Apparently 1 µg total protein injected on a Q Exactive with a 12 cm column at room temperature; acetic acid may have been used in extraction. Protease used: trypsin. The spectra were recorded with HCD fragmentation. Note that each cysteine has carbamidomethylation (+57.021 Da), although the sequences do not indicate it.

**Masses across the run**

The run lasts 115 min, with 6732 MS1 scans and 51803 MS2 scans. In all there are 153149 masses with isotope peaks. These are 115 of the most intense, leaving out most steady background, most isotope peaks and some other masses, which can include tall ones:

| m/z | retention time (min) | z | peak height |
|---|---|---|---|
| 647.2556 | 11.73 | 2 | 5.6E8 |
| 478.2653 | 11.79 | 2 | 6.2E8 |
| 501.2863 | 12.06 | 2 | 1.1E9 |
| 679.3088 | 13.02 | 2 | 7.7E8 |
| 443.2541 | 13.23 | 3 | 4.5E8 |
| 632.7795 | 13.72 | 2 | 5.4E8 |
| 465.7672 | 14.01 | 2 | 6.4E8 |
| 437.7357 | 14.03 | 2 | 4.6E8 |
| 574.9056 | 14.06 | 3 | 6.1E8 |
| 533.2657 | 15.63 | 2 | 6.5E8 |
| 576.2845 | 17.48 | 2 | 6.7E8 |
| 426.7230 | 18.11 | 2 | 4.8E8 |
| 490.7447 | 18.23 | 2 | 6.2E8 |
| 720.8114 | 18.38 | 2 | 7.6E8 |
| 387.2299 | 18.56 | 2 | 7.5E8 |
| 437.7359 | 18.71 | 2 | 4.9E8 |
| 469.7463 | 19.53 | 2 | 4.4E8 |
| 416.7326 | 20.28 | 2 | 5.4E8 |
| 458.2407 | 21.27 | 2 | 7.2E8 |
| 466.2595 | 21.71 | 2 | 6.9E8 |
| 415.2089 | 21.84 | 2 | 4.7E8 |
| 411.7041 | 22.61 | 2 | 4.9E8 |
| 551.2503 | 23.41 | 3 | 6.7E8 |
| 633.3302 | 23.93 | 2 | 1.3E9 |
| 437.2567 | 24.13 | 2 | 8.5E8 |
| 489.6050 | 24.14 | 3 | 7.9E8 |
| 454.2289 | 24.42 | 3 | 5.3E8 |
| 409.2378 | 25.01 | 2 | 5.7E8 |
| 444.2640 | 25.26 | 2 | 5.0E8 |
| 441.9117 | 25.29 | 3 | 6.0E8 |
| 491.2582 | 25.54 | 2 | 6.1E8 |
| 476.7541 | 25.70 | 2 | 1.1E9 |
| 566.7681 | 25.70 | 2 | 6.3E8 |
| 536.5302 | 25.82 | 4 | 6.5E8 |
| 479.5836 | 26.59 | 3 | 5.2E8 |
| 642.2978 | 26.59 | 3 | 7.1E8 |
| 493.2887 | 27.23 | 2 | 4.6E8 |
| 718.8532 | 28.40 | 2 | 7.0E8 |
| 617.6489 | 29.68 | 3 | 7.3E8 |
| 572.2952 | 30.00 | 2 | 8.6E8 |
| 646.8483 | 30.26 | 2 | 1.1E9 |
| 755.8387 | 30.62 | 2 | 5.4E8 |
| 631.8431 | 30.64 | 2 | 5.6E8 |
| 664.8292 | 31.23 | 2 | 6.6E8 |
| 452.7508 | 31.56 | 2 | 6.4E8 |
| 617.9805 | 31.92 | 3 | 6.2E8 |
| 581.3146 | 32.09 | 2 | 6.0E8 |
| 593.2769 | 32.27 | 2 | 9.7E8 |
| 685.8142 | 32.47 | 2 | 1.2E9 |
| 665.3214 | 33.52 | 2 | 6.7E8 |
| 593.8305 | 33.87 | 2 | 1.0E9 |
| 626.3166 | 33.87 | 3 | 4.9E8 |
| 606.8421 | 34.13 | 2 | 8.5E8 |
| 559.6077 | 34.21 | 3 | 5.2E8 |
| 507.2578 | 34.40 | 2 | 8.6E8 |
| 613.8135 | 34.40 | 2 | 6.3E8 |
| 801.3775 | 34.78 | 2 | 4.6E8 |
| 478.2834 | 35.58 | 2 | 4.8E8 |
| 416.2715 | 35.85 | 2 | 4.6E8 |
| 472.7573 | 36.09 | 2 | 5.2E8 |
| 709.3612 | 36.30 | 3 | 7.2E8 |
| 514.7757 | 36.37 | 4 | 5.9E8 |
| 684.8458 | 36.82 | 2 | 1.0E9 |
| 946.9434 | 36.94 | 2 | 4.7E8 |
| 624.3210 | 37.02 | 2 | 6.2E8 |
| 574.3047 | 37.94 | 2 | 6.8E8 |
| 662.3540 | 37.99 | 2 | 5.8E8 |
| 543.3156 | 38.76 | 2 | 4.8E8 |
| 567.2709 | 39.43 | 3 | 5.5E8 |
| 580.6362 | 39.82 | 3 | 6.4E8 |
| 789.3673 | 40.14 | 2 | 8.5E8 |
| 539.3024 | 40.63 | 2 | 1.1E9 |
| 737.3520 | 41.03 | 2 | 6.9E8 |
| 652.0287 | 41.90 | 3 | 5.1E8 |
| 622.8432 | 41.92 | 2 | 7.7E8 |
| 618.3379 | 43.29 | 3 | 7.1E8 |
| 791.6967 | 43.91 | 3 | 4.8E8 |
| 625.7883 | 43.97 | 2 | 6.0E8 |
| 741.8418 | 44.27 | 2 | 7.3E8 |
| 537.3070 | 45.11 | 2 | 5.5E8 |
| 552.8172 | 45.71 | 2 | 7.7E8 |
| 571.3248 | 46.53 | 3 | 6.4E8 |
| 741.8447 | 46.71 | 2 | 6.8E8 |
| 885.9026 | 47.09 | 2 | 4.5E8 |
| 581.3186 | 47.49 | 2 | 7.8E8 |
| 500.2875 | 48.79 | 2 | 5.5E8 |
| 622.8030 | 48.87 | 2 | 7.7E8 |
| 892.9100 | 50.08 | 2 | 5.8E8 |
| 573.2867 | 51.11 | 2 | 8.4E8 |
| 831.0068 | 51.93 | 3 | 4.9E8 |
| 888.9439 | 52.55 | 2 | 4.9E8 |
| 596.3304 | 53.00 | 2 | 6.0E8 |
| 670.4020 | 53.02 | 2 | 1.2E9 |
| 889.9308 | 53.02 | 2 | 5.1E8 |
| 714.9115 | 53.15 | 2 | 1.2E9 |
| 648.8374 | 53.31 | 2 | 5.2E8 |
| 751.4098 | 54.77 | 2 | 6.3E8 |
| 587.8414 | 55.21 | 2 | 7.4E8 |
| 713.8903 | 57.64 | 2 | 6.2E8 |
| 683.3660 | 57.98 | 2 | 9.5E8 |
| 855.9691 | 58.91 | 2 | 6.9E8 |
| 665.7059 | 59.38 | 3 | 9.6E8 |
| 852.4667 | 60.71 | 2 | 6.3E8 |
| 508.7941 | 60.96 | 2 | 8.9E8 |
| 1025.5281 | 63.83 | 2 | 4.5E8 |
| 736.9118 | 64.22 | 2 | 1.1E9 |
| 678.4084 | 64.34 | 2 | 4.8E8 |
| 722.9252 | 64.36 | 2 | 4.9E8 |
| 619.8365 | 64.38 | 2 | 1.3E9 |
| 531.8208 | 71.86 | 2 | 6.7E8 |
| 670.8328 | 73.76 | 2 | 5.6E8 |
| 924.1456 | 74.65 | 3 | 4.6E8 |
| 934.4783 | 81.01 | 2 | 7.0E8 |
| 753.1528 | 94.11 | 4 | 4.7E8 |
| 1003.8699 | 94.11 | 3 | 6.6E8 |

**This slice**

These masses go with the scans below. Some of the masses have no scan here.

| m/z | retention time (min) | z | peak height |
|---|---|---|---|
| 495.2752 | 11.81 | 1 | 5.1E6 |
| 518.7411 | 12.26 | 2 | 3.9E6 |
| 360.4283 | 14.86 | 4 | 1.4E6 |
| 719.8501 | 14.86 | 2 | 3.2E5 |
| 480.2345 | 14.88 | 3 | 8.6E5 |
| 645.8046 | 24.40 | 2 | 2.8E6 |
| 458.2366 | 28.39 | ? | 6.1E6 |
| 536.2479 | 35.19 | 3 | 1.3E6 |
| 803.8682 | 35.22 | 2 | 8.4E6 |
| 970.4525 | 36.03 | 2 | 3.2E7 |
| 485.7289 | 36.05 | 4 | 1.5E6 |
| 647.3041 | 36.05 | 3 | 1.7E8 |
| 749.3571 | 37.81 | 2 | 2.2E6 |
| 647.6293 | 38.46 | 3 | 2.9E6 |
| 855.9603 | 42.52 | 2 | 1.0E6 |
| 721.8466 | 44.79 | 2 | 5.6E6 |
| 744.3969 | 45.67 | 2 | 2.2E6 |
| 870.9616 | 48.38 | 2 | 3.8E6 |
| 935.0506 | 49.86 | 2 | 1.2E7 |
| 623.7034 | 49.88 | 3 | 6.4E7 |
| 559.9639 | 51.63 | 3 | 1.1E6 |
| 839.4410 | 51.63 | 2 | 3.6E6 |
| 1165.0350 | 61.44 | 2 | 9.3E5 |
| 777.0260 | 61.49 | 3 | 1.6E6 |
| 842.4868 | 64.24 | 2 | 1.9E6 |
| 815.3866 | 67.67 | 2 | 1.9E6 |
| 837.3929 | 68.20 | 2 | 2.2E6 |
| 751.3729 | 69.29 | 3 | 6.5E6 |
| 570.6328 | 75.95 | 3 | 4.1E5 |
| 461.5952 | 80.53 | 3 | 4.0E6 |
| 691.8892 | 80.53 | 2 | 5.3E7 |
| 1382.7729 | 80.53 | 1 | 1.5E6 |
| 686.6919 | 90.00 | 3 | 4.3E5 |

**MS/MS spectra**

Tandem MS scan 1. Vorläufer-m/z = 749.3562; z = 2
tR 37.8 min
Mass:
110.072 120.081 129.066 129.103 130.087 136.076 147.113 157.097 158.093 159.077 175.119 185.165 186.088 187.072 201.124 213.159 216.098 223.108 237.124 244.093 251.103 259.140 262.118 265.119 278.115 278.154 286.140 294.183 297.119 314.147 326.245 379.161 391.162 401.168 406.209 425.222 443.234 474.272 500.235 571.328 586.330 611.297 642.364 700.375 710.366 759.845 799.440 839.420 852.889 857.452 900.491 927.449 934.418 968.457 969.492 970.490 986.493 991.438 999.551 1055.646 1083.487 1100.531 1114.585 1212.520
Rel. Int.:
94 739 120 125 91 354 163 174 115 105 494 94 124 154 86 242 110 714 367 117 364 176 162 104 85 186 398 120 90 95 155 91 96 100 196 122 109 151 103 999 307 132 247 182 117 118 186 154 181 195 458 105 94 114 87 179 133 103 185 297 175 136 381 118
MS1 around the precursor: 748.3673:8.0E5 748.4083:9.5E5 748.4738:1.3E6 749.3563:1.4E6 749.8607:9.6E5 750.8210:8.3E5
Putative peptide: SYFNESQAPPVMK
ID confidence: almost certain, 99%
Fragment assignments: immonium F = 120.081, y1-H2O = 129.103, y1-NH3 = 130.087, immonium Y = 136.076, y1 = 147.113, a2 = 223.108, b2 = 251.103, y2 = 278.154, int. PPV = 294.183, int. FNE = 391.162, int. PPVM = 425.222, y4 = 474.272, y5 = 571.328, y6 = 642.364, y8 = 857.452, y9 = 986.493, y10 = 1100.531
Probable co-eluting peptide: VGEVDVTVNPGLSGR/2 at m/z 749.90, with b2 = 157.097, y1 = 175.119, b3 = 286.140, b5 = 500.235, y6 = 586.330, y7 = 700.375, y8 = 799.440, y9 = 900.491, y11 = 1114.585

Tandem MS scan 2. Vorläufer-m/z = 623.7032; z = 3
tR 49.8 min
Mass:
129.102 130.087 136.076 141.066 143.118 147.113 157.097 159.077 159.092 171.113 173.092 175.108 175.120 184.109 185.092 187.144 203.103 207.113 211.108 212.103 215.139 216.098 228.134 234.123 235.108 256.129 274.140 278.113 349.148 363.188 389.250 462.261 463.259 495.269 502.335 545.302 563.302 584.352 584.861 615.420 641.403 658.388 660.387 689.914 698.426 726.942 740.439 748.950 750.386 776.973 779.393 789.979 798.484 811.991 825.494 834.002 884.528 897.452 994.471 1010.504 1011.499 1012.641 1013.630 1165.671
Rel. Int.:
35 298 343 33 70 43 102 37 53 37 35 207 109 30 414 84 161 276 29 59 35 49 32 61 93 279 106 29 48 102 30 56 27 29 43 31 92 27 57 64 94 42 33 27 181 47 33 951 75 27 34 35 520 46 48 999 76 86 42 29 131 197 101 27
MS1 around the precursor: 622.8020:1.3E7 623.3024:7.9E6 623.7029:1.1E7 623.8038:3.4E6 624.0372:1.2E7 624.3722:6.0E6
Putative peptide: TTAVTNLRPNSVLLTIR
ID confidence: almost certain, 99%
Fragment assignments: int. AV-CO = 143.118, int. AV = 171.113, int. TA = 173.092, a2 = 175.108, y1 = 175.120, int. PN-CO = 184.109, b2-H2O = 185.092, int. LT-CO = 187.144, b2 = 203.103, int. PN = 212.103, int. LT = 215.139, int. TN = 216.098, int. NL = 228.134, b3-H2O = 256.129, b3 = 274.140, y3 = 389.250, y4 = 502.335, y10^2 = 584.861, y5 = 615.420, y11^2 = 641.403, y12-NH3^2 = 689.914, y12^2 = 698.426, y13-NH3^2 = 740.439, y13^2 = 748.950, y14^2 = 798.484, y15-NH3^2 = 825.494, y15^2 = 834.002, y16^2 = 884.528

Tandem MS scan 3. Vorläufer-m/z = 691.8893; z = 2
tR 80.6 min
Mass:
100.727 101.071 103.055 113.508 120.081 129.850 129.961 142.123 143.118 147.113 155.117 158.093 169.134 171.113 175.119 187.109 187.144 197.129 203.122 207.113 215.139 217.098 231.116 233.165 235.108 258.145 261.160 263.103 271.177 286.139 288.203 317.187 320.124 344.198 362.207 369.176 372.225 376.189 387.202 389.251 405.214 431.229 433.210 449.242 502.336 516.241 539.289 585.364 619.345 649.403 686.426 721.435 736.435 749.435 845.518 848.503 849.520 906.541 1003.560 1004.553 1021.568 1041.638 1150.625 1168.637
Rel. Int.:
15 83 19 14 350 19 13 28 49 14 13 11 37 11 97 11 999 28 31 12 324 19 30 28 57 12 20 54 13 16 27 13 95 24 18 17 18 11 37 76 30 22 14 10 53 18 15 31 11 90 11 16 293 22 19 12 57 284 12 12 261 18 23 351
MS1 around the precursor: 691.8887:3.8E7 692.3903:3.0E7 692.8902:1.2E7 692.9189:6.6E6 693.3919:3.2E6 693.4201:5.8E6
Putative peptide: TLFDGLSFITIR
ID confidence: almost certain, 99%
Fragment assignments: immonium F = 120.081, int. GL-CO = 143.118, y1-NH3 = 158.093, int. GL = 171.113, y1 = 175.119, a2 = 187.144, b2-H2O = 197.129, int. SF-CO = 207.113, b2 = 215.139, int. SF-H2O = 217.098, int. LF-CO = 233.165, int. SF = 235.108, int. GLS = 258.145, int. LF = 261.160, int. FD = 263.103, y2-NH3 = 271.177, int. DGL = 286.139, y2 = 288.203, int. FDG = 320.124, b3-H2O = 344.198, b3 = 362.207, y3-NH3 = 372.225, int. LFD = 376.189, y3 = 389.251, int. GLSF = 405.214, int. LFDG = 433.210, int. SFIT = 449.242, y4 = 502.336, b5-H2O = 516.241, y5 = 649.403, y6 = 736.435, y7 = 849.520, y8 = 906.541, y9-H2O = 1003.560, y9 = 1021.568, y10-H2O = 1150.625, y10 = 1168.637

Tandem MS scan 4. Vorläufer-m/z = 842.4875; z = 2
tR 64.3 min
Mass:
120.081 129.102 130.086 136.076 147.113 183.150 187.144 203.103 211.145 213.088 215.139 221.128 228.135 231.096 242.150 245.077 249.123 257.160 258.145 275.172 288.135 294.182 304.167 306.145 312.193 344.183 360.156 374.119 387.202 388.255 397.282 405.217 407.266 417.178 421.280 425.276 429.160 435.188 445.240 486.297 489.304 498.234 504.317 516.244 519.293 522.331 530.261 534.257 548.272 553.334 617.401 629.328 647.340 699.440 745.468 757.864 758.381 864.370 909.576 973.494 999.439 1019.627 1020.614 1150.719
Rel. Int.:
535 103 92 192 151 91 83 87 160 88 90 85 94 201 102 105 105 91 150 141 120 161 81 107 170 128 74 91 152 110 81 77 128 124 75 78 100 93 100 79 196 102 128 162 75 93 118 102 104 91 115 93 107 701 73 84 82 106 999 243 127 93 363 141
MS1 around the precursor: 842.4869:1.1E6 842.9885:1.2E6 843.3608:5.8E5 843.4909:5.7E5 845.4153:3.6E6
Putative peptide: VGFTELQPLPLTIQK
ID confidence: almost certain, 99%
Fragment assignments: immonium F = 120.081, a2 = 129.102, y1-NH3 = 130.086, y1 = 147.113, int. PL-CO = 183.150, int. LT-CO = 187.144, int. TE-CO = 203.103, int. PL = 211.145, int. TE-H2O = 213.088, int. LT = 215.139, int. FT-CO = 221.128, int. TE = 231.096, int. LQ = 242.150, int. FT = 249.123, y2-H2O = 257.160, y2-NH3 = 258.145, y2 = 275.172, int. GFT-H2O = 288.135, int. PLT-H2O = 294.182, b3 = 304.167, int. GFT = 306.145, int. PLT = 312.193, int. TEL = 344.183, b4-H2O = 387.202, y3 = 388.255, b4 = 405.217, int. PLPL = 421.280, int. LPLT = 425.276, int. GFTE = 435.188, y4 = 489.304, b5-H2O = 516.244, int. PLPLT = 522.331, b5 = 534.257, int. PLTIQ = 553.334, b6-H2O = 629.328, b6 = 647.340, y6 = 699.440, y8 = 909.576, y9-H2O = 1019.627, y9-NH3 = 1020.614, y10 = 1150.719

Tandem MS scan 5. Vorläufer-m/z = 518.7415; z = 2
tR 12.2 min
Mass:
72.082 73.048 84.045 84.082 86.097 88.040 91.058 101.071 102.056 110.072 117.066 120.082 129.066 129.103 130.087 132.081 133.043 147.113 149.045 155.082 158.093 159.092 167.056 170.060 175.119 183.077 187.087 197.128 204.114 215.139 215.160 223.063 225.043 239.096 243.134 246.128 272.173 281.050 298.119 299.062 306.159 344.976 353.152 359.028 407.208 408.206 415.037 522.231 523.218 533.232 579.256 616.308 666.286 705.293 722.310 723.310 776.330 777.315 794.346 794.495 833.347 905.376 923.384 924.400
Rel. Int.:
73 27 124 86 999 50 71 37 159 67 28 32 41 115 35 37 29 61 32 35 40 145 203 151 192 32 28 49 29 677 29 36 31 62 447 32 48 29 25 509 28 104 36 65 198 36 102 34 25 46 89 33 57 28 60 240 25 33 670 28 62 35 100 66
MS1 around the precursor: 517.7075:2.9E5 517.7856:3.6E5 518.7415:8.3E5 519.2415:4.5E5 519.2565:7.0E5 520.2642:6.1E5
Putative peptide: LEAGSGDTMR
ID confidence: almost certain, 99%
Fragment assignments: immonium E-H2O = 84.045, immonium L/I = 86.097, immonium D = 88.040, int. AG-CO = 101.071, immonium E = 102.056, int. AG = 129.066, y1-NH3 = 158.093, y1 = 175.119, a2 = 215.139, b2 = 243.134, y2 = 306.159, y7-H2O^2 = 353.152, y3 = 407.208, y4 = 522.231, y5 = 579.256, y6 = 666.286, y7-H2O = 705.293, y7 = 723.310, y8-H2O = 776.330, y8-NH3 = 777.315, y8 = 794.346, y9-H2O = 905.376, y9 = 923.384

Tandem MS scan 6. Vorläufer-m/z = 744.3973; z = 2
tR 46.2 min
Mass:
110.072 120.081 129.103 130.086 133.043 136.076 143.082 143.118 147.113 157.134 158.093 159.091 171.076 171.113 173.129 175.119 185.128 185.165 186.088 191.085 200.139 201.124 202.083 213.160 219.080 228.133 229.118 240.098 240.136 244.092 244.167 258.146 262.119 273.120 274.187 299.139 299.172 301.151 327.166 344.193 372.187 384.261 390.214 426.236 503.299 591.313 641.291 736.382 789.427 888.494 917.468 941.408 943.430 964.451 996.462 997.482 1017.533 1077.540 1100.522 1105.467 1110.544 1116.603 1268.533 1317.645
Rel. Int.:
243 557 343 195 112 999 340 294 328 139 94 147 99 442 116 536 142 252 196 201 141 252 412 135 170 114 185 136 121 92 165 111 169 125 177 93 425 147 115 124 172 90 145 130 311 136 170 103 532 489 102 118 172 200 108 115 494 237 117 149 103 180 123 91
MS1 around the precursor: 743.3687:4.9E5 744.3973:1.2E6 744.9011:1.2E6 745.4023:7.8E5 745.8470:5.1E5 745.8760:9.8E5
Putative peptide: VASNVEVGTQLGWK
ID confidence: almost certain, 99%
Fragment assignments: y1-H2O = 129.103, y1-NH3 = 130.086, a2 = 143.118, y1 = 147.113, immonium W = 159.091, b2 = 171.113, b3-H2O = 240.136, b3 = 258.146, int. ASN = 273.120, int. QLG = 299.172, int. SNV = 301.151, a4 = 344.193, b4 = 372.187, y3 = 390.214, y4 = 503.299, y7 = 789.427, y8 = 888.494, y9 = 1017.533, y10 = 1116.603

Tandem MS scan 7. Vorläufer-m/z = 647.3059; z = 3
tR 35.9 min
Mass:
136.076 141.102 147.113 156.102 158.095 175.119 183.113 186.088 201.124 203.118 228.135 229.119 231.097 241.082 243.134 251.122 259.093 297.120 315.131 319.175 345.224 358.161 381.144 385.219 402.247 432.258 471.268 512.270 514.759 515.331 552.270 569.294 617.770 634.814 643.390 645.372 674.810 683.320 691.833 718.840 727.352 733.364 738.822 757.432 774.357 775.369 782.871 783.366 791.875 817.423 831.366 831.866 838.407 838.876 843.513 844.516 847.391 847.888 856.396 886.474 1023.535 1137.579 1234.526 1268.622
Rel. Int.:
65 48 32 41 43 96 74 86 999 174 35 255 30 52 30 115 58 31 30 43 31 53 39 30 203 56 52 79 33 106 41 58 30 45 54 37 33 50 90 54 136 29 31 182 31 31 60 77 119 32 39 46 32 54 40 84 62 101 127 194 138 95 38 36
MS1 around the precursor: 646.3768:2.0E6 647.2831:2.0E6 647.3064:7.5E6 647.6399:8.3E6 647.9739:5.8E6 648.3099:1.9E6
Putative peptide: DLEEANMNHENQLGGLR
ID confidence: almost certain, 99%
Fragment assignments: y1 = 175.119, int. AN = 186.088, a2 = 201.124, int. LGG = 228.135, b2 = 229.119, int. EE-CO = 231.097, int. EE-H2O = 241.082, int. LE = 243.134, int. EE = 259.093, int. EAN-H2O = 297.120, int. EAN = 315.131, y3 = 345.224, b3 = 358.161, y4-NH3 = 385.219, y4 = 402.247, y9^2 = 512.270, y5 = 515.331, y10^2 = 569.294, y11^2 = 634.814, y6 = 643.390, y12-NH3^2 = 683.320, y12^2 = 691.833, y13-NH3^2 = 718.840, y13^2 = 727.352, y7 = 757.432, y14-H2O^2 = 782.871, y14-NH3^2 = 783.366, y14^2 = 791.875, y15-H2O^2 = 847.391, y15-NH3^2 = 847.888, y15^2 = 856.396, y8 = 886.474, y9 = 1023.535, y10 = 1137.579, y11 = 1268.622

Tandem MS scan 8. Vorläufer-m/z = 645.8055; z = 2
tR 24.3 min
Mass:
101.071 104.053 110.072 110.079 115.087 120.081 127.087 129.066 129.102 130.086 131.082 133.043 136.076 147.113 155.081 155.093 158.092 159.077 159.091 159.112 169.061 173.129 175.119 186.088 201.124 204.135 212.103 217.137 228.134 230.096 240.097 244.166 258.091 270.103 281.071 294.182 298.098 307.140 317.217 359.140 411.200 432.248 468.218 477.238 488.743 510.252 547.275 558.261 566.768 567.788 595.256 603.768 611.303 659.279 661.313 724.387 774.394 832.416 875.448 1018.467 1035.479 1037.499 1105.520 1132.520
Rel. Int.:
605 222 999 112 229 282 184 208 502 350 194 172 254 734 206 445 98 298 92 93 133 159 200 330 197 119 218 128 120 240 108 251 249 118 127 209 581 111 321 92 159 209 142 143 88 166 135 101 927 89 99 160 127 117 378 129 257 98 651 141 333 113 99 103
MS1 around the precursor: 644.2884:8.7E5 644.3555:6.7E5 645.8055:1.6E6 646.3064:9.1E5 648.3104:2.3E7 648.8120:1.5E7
Putative peptide: TGPCTLNDDGLK
ID confidence: almost certain, 99%
Fragment assignments: y1-H2O = 129.102, y1-NH3 = 130.086, a2 = 131.082, immonium C(cam) = 133.043, y1 = 147.113, b2 = 159.077, a3 = 228.134, y3 = 317.217, int. PCT = 359.140, y4 = 432.248, y5 = 547.275, y10-NH3^2 = 558.261, y10^2 = 566.768, y6 = 661.313, y7 = 774.394, y8 = 875.448, y9-NH3 = 1018.467, y9 = 1035.479, y10 = 1132.520

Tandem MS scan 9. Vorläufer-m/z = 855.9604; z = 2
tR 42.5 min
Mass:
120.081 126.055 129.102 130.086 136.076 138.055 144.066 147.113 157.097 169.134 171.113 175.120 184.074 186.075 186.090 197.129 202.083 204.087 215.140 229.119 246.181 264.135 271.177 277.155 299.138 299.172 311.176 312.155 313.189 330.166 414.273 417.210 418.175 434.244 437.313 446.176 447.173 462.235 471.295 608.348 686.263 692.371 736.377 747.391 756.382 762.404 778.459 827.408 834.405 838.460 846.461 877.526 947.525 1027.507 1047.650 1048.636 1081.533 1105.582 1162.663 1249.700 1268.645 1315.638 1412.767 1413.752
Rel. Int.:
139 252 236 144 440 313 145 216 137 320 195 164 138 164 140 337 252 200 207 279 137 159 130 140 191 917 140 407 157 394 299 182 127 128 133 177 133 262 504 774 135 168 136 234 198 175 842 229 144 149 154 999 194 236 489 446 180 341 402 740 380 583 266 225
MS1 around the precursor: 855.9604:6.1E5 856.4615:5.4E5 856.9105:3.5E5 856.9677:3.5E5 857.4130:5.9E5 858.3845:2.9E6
Putative peptide: LGQYSDGIVGIHGPGIK
ID confidence: almost certain, 99%
Fragment assignments: y1-H2O = 129.102, y1-NH3 = 130.086, immonium Y = 136.076, y1 = 147.113, int. VG = 157.097, b2 = 171.113, int. GQ = 186.090, a3 = 271.177, b3 = 299.172, y4 = 414.273, a4 = 434.244, b4 = 462.235, y5 = 471.295, y6 = 608.348, y15-NH3^2 = 762.404, y8 = 778.459, b8 = 834.405, y9 = 877.526, y11 = 1047.650, y12 = 1162.663, y13 = 1249.700, y14 = 1412.767

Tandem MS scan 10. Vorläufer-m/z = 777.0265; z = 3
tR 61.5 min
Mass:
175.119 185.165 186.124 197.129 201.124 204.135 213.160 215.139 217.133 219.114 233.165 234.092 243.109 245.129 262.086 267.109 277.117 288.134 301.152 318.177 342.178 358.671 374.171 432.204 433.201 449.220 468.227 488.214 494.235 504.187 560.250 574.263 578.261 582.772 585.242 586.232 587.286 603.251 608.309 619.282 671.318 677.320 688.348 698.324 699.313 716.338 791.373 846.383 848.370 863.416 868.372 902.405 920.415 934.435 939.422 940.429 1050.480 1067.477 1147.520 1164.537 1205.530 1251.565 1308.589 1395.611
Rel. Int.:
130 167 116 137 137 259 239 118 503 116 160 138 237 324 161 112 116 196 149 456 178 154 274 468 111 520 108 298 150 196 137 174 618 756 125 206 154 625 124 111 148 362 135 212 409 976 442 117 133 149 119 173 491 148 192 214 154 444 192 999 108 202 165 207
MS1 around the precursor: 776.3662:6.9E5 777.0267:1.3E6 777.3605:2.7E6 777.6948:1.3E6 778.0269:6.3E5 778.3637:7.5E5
Putative peptide: CTNGAVLFASGSPFENVEMNGK
ID confidence: almost certain, 99%
Fragment assignments: int. VL-CO = 185.165, y2-H2O = 186.124, y2 = 204.135, int. VL = 213.160, int. PF-CO = 217.133, int. FA = 219.114, a2 = 234.092, int. NGA = 243.109, int. PF = 245.129, b2 = 262.086, int. FE = 277.117, y3-NH3 = 301.152, y3 = 318.177, int. NGAV = 342.178, int. PFE = 374.171, y4 = 449.220, int. PFEN = 488.214, b5 = 504.187, y5-H2O = 560.250, y10-NH3^2 = 574.263, y5 = 578.261, y10^2 = 582.772, b6-H2O = 585.242, b6-NH3 = 586.232, int. PFENV = 587.286, b6 = 603.251, y6 = 677.320, a7 = 688.348, y13^2 = 698.324, b7-NH3 = 699.313, b7 = 716.338, y7 = 791.373, b8-NH3 = 846.383, b8 = 863.416, y8-H2O = 902.405, y8 = 920.415, b9 = 934.435, y9 = 1067.477, b12-H2O = 1147.520, y10 = 1164.537, y11 = 1251.565, y12 = 1308.589, y13 = 1395.611

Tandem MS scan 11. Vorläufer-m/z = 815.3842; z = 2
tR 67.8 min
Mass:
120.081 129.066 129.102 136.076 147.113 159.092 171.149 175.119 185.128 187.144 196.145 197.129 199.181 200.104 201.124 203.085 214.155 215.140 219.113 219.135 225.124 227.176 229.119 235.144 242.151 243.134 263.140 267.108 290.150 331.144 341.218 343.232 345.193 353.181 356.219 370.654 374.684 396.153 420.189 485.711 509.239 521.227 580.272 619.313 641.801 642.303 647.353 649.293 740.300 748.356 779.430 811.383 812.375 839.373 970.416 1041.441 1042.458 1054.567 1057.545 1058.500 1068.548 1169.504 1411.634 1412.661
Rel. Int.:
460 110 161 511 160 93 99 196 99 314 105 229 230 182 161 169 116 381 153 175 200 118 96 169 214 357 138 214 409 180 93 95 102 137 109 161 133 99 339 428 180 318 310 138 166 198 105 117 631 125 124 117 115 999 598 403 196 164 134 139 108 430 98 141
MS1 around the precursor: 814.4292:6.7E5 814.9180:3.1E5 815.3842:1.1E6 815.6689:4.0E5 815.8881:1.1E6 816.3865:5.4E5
Putative peptide: HEEIACVMAQLELS
ID confidence: almost certain, 99%
Fragment assignments: y2-H2O = 201.124, y2 = 219.135, b2 = 267.108, int. ACV = 331.144, int. LEL = 356.219, b3 = 396.153, b7^2 = 420.189, b8^2 = 485.711, b4 = 509.239, b9^2 = 521.227, b5 = 580.272, b11^2 = 641.801, b11^2 13C = 642.303, b6 = 740.300, b7 = 839.373, b8 = 970.416, b9 = 1041.441, b10 = 1169.504, b12 = 1411.634

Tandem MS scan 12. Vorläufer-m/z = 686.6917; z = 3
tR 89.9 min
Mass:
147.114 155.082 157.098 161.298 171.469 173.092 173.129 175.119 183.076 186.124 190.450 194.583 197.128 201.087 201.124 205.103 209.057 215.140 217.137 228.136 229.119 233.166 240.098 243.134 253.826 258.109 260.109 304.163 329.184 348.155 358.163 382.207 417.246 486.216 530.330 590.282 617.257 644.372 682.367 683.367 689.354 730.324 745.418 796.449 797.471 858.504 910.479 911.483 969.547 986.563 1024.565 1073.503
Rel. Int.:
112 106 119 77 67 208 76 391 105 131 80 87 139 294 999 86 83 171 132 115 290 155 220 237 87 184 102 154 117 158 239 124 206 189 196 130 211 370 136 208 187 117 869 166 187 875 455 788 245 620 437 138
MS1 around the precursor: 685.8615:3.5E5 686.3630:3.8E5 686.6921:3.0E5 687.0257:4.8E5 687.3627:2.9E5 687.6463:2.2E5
Putative peptide: DLEQMLENVQLTNILER
ID confidence: almost certain, 99%
Fragment assignments: y1 = 175.119, int. LT-H2O = 197.128, a2 = 201.124, int. LT = 215.140, int. VQ = 228.136, b2 = 229.119, int. EQ-H2O = 240.098, int. LE = 243.134, int. EQ = 258.109, y2 = 304.163, int. LTN = 329.184, b3 = 358.163, y3 = 417.246, b4 = 486.216, y4 = 530.330, b5 = 617.257, y5 = 644.372, y6 = 745.418, y7 = 858.504, y8-NH3 = 969.547, y8 = 986.563

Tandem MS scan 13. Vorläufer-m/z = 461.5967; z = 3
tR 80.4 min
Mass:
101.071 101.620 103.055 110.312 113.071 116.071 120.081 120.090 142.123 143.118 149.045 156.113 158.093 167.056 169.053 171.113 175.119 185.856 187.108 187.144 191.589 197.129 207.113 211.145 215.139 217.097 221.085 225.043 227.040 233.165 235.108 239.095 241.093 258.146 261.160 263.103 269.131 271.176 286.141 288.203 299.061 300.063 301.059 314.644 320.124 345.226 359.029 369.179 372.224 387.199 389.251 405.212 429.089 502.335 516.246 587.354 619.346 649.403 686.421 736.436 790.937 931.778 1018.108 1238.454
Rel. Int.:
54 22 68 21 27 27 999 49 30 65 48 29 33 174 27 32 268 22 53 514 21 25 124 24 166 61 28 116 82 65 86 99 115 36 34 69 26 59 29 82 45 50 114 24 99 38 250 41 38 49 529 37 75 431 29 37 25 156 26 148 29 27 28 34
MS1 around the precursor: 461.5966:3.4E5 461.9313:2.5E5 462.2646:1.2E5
The same neutral mass as scan 3, at another charge and at about the same time. The peaks in common include scan 3's b2, y1, y2, y3, y4, y5 and y6.
Putative peptide: TLFDGLSFITIR
ID confidence: almost certain, 99%
Fragment assignments: immonium F = 120.081, int. GL-CO = 143.118, y1-NH3 = 158.093, int. GL = 171.113, y1 = 175.119, a2 = 187.144, b2-H2O = 197.129, int. SF-CO = 207.113, b2 = 215.139, int. SF-H2O = 217.097, int. LF-CO = 233.165, int. SF = 235.108, int. GLS = 258.146, int. LF = 261.160, int. FD = 263.103, y2-NH3 = 271.176, int. DGL = 286.141, y2 = 288.203, int. FDG = 320.124, y3-NH3 = 372.224, y3 = 389.251, int. GLSF = 405.212, y4 = 502.335, b5-H2O = 516.246, y5 = 649.403, y6 = 736.436

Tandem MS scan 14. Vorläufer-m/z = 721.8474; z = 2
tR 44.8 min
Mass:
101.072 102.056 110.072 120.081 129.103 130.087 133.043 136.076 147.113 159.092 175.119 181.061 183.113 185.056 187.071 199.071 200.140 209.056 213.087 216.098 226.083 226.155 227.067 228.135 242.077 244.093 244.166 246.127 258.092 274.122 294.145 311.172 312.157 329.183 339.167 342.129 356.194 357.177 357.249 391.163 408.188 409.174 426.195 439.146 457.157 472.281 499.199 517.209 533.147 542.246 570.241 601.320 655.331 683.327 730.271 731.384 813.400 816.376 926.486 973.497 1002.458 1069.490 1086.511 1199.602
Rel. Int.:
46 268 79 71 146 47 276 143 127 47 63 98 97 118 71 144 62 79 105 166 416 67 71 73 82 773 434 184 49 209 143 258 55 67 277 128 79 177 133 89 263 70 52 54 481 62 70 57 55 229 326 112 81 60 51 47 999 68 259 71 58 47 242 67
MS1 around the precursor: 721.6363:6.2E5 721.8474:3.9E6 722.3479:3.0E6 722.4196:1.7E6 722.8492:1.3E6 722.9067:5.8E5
Putative peptide: ENICLPDEDLPK
ID confidence: almost certain, 99%
Fragment assignments: a1 = 102.056, y1-H2O = 129.103, y1-NH3 = 130.087, immonium C(cam) = 133.043, y1 = 147.113, int. NI-CO = 200.140, int. PD = 213.087, a2 = 216.098, b2-H2O = 226.083, y2-H2O = 226.155, b2-NH3 = 227.067, int. NI = 228.135, b2 = 244.093, y2 = 244.166, int. IC-CO = 246.127, int. IC = 274.122, a3 = 329.183, b3-H2O = 339.167, int. PDE = 342.129, b3 = 357.177, y3 = 357.249, int. PDED = 457.157, y4 = 472.281, b4-H2O = 499.199, b4 = 517.209, int. PDEDL = 570.241, y5 = 601.320, y7 = 813.400, y8 = 926.486, y9-NH3 = 1069.490, y9 = 1086.511, y10 = 1199.602

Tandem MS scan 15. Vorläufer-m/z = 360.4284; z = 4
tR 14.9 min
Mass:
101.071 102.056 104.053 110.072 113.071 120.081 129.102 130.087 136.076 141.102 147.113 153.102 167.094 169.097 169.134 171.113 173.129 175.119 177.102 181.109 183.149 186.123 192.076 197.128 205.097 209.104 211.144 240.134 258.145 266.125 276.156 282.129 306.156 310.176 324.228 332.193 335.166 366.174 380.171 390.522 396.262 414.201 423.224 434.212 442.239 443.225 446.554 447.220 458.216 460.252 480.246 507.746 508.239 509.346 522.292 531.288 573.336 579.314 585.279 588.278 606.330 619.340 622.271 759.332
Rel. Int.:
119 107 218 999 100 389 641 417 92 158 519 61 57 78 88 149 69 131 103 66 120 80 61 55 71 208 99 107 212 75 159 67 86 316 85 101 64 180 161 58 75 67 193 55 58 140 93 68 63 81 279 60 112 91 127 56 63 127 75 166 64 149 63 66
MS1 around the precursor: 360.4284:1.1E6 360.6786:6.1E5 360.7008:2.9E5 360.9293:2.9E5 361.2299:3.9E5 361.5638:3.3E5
Putative peptide: TPAHQMGHVGFEK
ID confidence: almost certain, 99%
Fragment assignments: immonium Q = 101.071, immonium E = 102.056, immonium M = 104.053, immonium H = 110.072, immonium F = 120.081, y1-H2O = 129.102, y1-NH3 = 130.087, int. PA-CO = 141.102, y1 = 147.113, int. PA = 169.097, a2 = 171.113, int. GF-CO = 177.102, int. AH-CO = 181.109, int. GF = 205.097, int. AH = 209.104, y2-H2O = 258.145, int. HQ = 266.125, y2 = 276.156, int. PAH = 306.156, y12^4 = 335.166, y10^3 = 390.522, y11^3 = 414.201, y3 = 423.224, int. PAHQ = 434.212, y12^3 = 446.554, y4 = 480.246, y9-H2O^2 = 507.746, y9-NH3^2 = 508.239, y5 = 579.314, y10^2 = 585.279

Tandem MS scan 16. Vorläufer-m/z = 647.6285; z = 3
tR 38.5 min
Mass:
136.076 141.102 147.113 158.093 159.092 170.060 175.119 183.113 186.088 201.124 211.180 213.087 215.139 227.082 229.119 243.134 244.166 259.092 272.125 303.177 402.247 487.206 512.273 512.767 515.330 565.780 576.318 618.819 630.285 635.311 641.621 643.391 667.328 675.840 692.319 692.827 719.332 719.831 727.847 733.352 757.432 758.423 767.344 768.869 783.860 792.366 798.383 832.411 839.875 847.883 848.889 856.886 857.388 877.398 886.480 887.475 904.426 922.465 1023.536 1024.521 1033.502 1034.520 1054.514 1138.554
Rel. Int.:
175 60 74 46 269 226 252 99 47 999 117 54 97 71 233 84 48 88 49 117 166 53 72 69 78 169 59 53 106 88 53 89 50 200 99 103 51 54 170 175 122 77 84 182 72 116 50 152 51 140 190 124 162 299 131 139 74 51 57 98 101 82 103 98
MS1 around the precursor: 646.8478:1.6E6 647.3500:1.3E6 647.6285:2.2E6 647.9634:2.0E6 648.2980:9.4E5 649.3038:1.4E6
Relative to scan 7, this peptide measures about 0.97 Da heavier. Recurring here: that scan's y1, y4, y5, y6, y7, y8, y9 and y9^2. Shifted by that mass, divided by the ion's charge: that scan's y10 to 1138.554, y11^2 to 635.311, y12^2 to 692.319, y13^2 to 727.847, y14^2 to 792.366.
Putative peptide: DLEEANMN[Deamidated]HENQLGGLR
ID confidence: highly likely, 85%
Other possibilities: DLEEAN[Deamidated]MNHENQLGGLR (less likely, 5%)
Fragment assignments (top candidate): y1-NH3 = 158.093, y1 = 175.119, int. AN = 186.088, a2 = 201.124, int. LE-CO = 215.139, b2 = 229.119, int. LE = 243.134, int. EE = 259.092, y4 = 402.247, b4 = 487.206, y9^2 = 512.273, y5 = 515.330, y11^2 = 635.311, prec-H2O^3 = 641.621, y6 = 643.391, y12^2 = 692.319, y12^2 13C = 692.827, y13-NH3^2 = 719.332, y13-NH3^2 13C = 719.831, y13^2 = 727.847, y7 = 757.432, y14-NH3^2 = 783.860, y14^2 = 792.366, y15-H2O^2 = 847.883, y15^2 = 856.886, y15^2 13C = 857.388, y8 = 886.480, y16-H2O^2 = 904.426, y9 = 1023.536, y10 = 1138.554

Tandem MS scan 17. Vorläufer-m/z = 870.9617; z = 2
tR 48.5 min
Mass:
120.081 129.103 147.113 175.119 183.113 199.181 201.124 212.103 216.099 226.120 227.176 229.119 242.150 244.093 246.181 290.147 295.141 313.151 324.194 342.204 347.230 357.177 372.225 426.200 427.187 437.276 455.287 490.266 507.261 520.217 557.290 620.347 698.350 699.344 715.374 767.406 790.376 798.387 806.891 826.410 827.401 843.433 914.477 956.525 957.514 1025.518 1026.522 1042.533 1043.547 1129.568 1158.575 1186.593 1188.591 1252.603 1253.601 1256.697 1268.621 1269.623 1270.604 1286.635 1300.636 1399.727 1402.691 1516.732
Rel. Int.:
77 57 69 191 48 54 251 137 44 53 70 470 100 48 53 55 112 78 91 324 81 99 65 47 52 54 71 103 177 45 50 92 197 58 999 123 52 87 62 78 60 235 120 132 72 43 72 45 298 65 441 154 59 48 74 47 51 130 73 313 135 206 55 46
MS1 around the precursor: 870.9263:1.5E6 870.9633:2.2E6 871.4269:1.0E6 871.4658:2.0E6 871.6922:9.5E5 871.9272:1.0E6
Putative peptide: EVILQDSLQPQSLDR
ID confidence: almost certain, 99%
Fragment assignments: y1 = 175.119, int. IL-CO = 199.181, a2 = 201.124, int. QS = 216.099, int. QP = 226.120, int. IL = 227.176, b2 = 229.119, int. LQ = 242.150, int. QD = 244.093, y2 = 290.147, int. PQS-H2O = 295.141, int. PQS = 313.151, b3-H2O = 324.194, b3 = 342.204, int. LQD = 357.177, b4-H2O = 437.276, b4 = 455.287, y4 = 490.266, y6-NH3 = 698.350, y6 = 715.374, y7-NH3 = 826.410, y7 = 843.433, y8 = 956.525, y9-NH3 = 1026.522, y9 = 1043.547, y10 = 1158.575, y11-H2O = 1268.621, y11 = 1286.635, y12 = 1399.727

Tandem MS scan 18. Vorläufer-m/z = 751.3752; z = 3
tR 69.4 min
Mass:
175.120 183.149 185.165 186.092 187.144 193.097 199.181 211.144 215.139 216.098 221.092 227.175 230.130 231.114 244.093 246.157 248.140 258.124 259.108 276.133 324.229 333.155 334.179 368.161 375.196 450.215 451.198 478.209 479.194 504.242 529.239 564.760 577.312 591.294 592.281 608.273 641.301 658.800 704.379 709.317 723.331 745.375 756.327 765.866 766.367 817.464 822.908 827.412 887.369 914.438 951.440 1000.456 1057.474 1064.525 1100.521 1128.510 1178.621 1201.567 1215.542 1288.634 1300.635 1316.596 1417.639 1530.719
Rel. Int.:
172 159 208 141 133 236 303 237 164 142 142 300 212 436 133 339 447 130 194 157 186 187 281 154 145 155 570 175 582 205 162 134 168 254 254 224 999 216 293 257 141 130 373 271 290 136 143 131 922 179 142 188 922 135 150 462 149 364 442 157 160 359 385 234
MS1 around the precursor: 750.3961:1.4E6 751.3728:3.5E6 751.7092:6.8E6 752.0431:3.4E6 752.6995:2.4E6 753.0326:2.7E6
Putative peptide: QFGYLILTTSAGIMDHEEAR
ID confidence: almost certain, 99%
Fragment assignments: y1 = 175.120, int. LT-CO = 187.144, int. GY-CO = 193.097, int. LI-CO = 199.181, int. LT = 215.139, int. SAG = 216.098, int. GY = 221.092, int. LI = 227.175, y2 = 246.157, a2 = 248.140, b2-H2O = 258.124, b2-NH3 = 259.108, b2 = 276.133, b3 = 333.155, int. GYL = 334.179, int. FGY = 368.161, y3 = 375.196, b4-H2O = 478.209, b4-NH3 = 479.194, y4 = 504.242, y9^2 = 529.239, y10^2 = 564.760, b5-H2O = 591.294, b5-NH3 = 592.281, y11^2 = 608.273, y5 = 641.301, y12^2 = 658.800, b6-H2O = 704.379, y13^2 = 709.317, prec-H2O^3 = 745.375, y6 = 756.327, y14^2 = 765.866, y14^2 13C = 766.367, b7-H2O = 817.464, y7 = 887.369, y8 = 1000.456, y9 = 1057.474, y10 = 1128.510, b11-NH3 = 1178.621, y11 = 1215.542, y12 = 1316.596, y13 = 1417.639, y14 = 1530.719

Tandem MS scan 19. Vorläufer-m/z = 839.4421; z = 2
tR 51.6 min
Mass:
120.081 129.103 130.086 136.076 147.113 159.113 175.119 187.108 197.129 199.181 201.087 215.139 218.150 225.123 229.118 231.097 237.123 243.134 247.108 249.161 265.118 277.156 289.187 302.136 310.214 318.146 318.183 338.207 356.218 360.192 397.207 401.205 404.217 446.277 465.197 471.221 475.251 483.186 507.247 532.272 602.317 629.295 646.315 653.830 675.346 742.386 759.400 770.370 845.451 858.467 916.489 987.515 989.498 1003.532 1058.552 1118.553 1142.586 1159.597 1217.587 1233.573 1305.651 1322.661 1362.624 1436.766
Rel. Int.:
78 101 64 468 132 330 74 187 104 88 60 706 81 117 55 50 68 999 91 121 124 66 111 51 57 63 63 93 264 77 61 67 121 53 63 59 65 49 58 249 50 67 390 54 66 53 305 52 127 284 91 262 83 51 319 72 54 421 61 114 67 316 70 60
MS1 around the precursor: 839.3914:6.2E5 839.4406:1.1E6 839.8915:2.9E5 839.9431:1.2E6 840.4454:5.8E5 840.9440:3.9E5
Putative peptide: ELIYTAEVLNGADAAK
ID confidence: almost certain, 99%
Fragment assignments: y1-H2O = 129.103, y1-NH3 = 130.086, immonium Y = 136.076, y1 = 147.113, int. AE = 201.087, a2 = 215.139, y2 = 218.150, b2-H2O = 225.123, int. EV = 229.118, int. YT-CO = 237.123, b2 = 243.134, int. YT-H2O = 247.108, int. IY-CO = 249.161, int. YT = 265.118, int. IY = 277.156, y3 = 289.187, int. TAE = 302.136, b3-H2O = 338.207, b3 = 356.218, int. TAEV = 401.205, y4 = 404.217, int. YTAE = 465.197, y5 = 475.251, y6 = 532.272, b5-H2O = 602.317, y7-NH3 = 629.295, y7 = 646.315, y8 = 759.400, y9 = 858.467, y10 = 987.515, y11 = 1058.552, y12 = 1159.597, y13 = 1322.661

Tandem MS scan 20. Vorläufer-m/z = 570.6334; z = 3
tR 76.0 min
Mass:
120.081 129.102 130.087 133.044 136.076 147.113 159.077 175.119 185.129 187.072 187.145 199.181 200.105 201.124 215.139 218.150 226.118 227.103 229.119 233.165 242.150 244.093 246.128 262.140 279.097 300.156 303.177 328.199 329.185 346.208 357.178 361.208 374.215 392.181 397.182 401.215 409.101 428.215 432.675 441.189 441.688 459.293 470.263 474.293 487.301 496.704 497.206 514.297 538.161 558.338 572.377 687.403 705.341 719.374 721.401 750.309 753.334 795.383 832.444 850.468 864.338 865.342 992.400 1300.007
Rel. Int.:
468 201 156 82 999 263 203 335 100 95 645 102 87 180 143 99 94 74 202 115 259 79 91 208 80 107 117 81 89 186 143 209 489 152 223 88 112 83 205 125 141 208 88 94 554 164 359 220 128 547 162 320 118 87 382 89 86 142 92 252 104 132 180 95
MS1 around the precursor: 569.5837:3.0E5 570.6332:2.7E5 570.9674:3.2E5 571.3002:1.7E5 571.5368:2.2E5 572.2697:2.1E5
Putative peptide: DAIQMSTLYDIIQAK
ID confidence: almost certain, 99%
Fragment assignments: y1-H2O = 129.102, y1-NH3 = 130.087, immonium Y = 136.076, y1 = 147.113, a2 = 159.077, b2 = 187.072, y2-NH3 = 201.124, y2 = 218.150, b3 = 300.156, y3-H2O = 328.199, y3-NH3 = 329.185, y3 = 346.208, int. LYD = 392.181, b4 = 428.215, y4 = 459.293, int. DIIQ = 470.263, y5 = 572.377, y6 = 687.403, y7 = 850.468

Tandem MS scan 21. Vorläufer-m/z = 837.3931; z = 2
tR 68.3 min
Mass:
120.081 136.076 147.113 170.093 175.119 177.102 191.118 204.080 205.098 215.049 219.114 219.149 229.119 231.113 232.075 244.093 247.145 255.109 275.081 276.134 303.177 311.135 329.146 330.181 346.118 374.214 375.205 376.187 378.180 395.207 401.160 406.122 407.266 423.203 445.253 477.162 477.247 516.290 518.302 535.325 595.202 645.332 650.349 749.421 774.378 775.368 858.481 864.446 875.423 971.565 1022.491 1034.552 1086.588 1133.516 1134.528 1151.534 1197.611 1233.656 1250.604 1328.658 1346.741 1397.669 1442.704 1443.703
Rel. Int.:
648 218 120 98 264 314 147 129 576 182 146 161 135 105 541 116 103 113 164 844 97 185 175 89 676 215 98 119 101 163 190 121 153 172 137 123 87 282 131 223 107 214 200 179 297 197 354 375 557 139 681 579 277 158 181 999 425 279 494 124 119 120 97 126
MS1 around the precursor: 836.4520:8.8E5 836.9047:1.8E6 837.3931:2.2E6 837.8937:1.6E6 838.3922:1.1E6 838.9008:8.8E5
Putative peptide: ACNMYGIDVDQFLK
ID confidence: highly likely, 90%
Fragment assignments: immonium F = 120.081, immonium Y = 136.076, y1 = 147.113, a2 = 204.080, b2 = 232.075, b3 = 346.118, int. CNM = 406.122, y3 = 407.266, b4 = 477.162, y4-NH3 = 518.302, y4 = 535.325, y5 = 650.349, y6 = 749.421, y7 = 864.446, y9 = 1034.552, y10 = 1197.611, y11 = 1328.658, y12 = 1442.704, y12 13C = 1443.703
Probable co-eluting peptide: EAQLFDIGTLNLANR/2 at m/z 837.95, with y1 = 175.119, b3 = 329.146, y8 = 858.481, y9 = 971.565, y10 = 1086.588, y11 = 1233.656, y12 = 1346.741

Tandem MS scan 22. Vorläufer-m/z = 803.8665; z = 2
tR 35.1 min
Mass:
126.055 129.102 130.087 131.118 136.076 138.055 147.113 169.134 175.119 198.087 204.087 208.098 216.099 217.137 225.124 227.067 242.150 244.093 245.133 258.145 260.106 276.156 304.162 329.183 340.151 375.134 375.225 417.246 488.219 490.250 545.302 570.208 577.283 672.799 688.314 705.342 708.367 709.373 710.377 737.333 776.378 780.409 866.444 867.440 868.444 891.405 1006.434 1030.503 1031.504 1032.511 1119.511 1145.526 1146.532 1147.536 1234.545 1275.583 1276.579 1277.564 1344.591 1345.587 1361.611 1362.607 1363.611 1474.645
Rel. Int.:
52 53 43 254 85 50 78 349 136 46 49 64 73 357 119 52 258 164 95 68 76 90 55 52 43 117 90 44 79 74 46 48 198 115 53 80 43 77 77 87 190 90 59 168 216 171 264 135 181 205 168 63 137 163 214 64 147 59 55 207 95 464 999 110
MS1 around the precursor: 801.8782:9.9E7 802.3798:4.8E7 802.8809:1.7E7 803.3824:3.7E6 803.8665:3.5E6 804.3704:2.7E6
Putative peptide: LMQDLDDAQSDVEK
ID confidence: almost certain, 99%
Fragment assignments: y1-H2O = 129.102, y1-NH3 = 130.087, y1 = 147.113, a2 = 217.137, b2 = 245.133, y2-H2O = 258.145, y2 = 276.156, int. MQD = 375.134, y3 = 375.225, b4 = 488.219, y4 = 490.250, y5 = 577.283, y12-H2O^2 = 672.799, y6-NH3 = 688.314, y6 = 705.342, y7 = 776.378, y8 = 891.405, y9 = 1006.434, y10 = 1119.511, y11 = 1234.545, y12-H2O = 1344.591, y12-NH3 = 1345.587, y12 = 1362.607

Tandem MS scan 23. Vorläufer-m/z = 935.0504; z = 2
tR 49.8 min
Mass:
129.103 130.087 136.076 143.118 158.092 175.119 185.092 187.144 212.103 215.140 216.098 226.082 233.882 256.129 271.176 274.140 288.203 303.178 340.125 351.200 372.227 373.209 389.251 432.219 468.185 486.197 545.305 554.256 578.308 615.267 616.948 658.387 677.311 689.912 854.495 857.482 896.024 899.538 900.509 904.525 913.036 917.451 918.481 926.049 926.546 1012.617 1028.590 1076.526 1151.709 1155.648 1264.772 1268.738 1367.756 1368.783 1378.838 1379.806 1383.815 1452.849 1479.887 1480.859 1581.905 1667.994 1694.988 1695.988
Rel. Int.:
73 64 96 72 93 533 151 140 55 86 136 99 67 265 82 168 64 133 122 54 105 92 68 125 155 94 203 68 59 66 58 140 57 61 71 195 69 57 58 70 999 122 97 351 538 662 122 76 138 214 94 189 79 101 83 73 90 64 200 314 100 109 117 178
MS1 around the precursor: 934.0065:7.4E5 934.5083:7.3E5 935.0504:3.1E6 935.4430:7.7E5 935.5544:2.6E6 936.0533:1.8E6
The same neutral mass as scan 2, in a different charge state and at about the same time. Recurring here: that scan's b3, y1 and y3.
Putative peptide: TTAVTNLRPNSVLLTIR
ID confidence: almost certain, 99%
Fragment assignments: y1-NH3 = 158.092, y1 = 175.119, b2-H2O = 185.092, int. LT-CO = 187.144, int. PN = 212.103, int. LT = 215.140, int. TN = 216.098, b3-H2O = 256.129, y2-NH3 = 271.176, b3 = 274.140, y2 = 288.203, y3-NH3 = 372.227, b4 = 373.209, y3 = 389.251, b11^2 = 578.308, y12-NH3^2 = 689.912, b8 = 857.482, prec-H2O^2 = 926.049, prec-NH3^2 = 926.546, y9 = 1012.617, y10-NH3 = 1151.709, y11-NH3 = 1264.772, b13 = 1367.756, y12-NH3 = 1378.838, a14 = 1452.849, y13-NH3 = 1479.887, b14 = 1480.859, b15 = 1581.905, b16 = 1694.988, b16 13C = 1695.988

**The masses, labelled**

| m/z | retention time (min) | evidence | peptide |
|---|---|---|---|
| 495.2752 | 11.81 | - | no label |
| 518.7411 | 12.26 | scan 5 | LEAGSGDTMR |
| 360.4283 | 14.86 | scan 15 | TPAHQMGHVGFEK |
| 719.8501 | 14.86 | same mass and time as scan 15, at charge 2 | TPAHQMGHVGFEK |
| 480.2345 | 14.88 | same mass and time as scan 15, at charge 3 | TPAHQMGHVGFEK |
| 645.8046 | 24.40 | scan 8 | TGPCTLNDDGLK |
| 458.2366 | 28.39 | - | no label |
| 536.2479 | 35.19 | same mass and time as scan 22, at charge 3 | LMQDLDDAQSDVEK |
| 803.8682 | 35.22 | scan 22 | LMQDLDDAQSDVEK |
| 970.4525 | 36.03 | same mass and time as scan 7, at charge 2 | DLEEANMNHENQLGGLR |
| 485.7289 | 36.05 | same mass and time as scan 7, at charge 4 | DLEEANMNHENQLGGLR |
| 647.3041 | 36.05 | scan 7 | DLEEANMNHENQLGGLR |
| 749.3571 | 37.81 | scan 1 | SYFNESQAPPVMK |
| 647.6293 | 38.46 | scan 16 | DLEEANMN[Deamidated]HENQLGGLR (site uncertain) |
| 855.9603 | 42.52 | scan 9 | LGQYSDGIVGIHGPGIK |
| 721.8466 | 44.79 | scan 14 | ENICLPDEDLPK |
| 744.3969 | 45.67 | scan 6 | VASNVEVGTQLGWK |
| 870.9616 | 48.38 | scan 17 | EVILQDSLQPQSLDR |
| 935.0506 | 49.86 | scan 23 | TTAVTNLRPNSVLLTIR |
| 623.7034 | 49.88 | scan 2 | TTAVTNLRPNSVLLTIR |
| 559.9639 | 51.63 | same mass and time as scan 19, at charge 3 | ELIYTAEVLNGADAAK |
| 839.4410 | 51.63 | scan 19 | ELIYTAEVLNGADAAK |
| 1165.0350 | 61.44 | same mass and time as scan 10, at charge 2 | CTNGAVLFASGSPFENVEMNGK |
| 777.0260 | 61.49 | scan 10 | CTNGAVLFASGSPFENVEMNGK |
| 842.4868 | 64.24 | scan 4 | VGFTELQPLPLTIQK |
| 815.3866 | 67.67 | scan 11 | HEEIACVMAQLELS |
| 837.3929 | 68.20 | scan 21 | ACNMYGIDVDQFLK |
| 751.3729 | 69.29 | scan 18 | QFGYLILTTSAGIMDHEEAR |
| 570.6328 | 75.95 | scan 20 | DAIQMSTLYDIIQAK |
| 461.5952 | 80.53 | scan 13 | TLFDGLSFITIR |
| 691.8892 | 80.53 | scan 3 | TLFDGLSFITIR |
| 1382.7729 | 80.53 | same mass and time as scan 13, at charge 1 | TLFDGLSFITIR |
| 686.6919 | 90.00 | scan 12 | DLEQMLENVQLTNILER |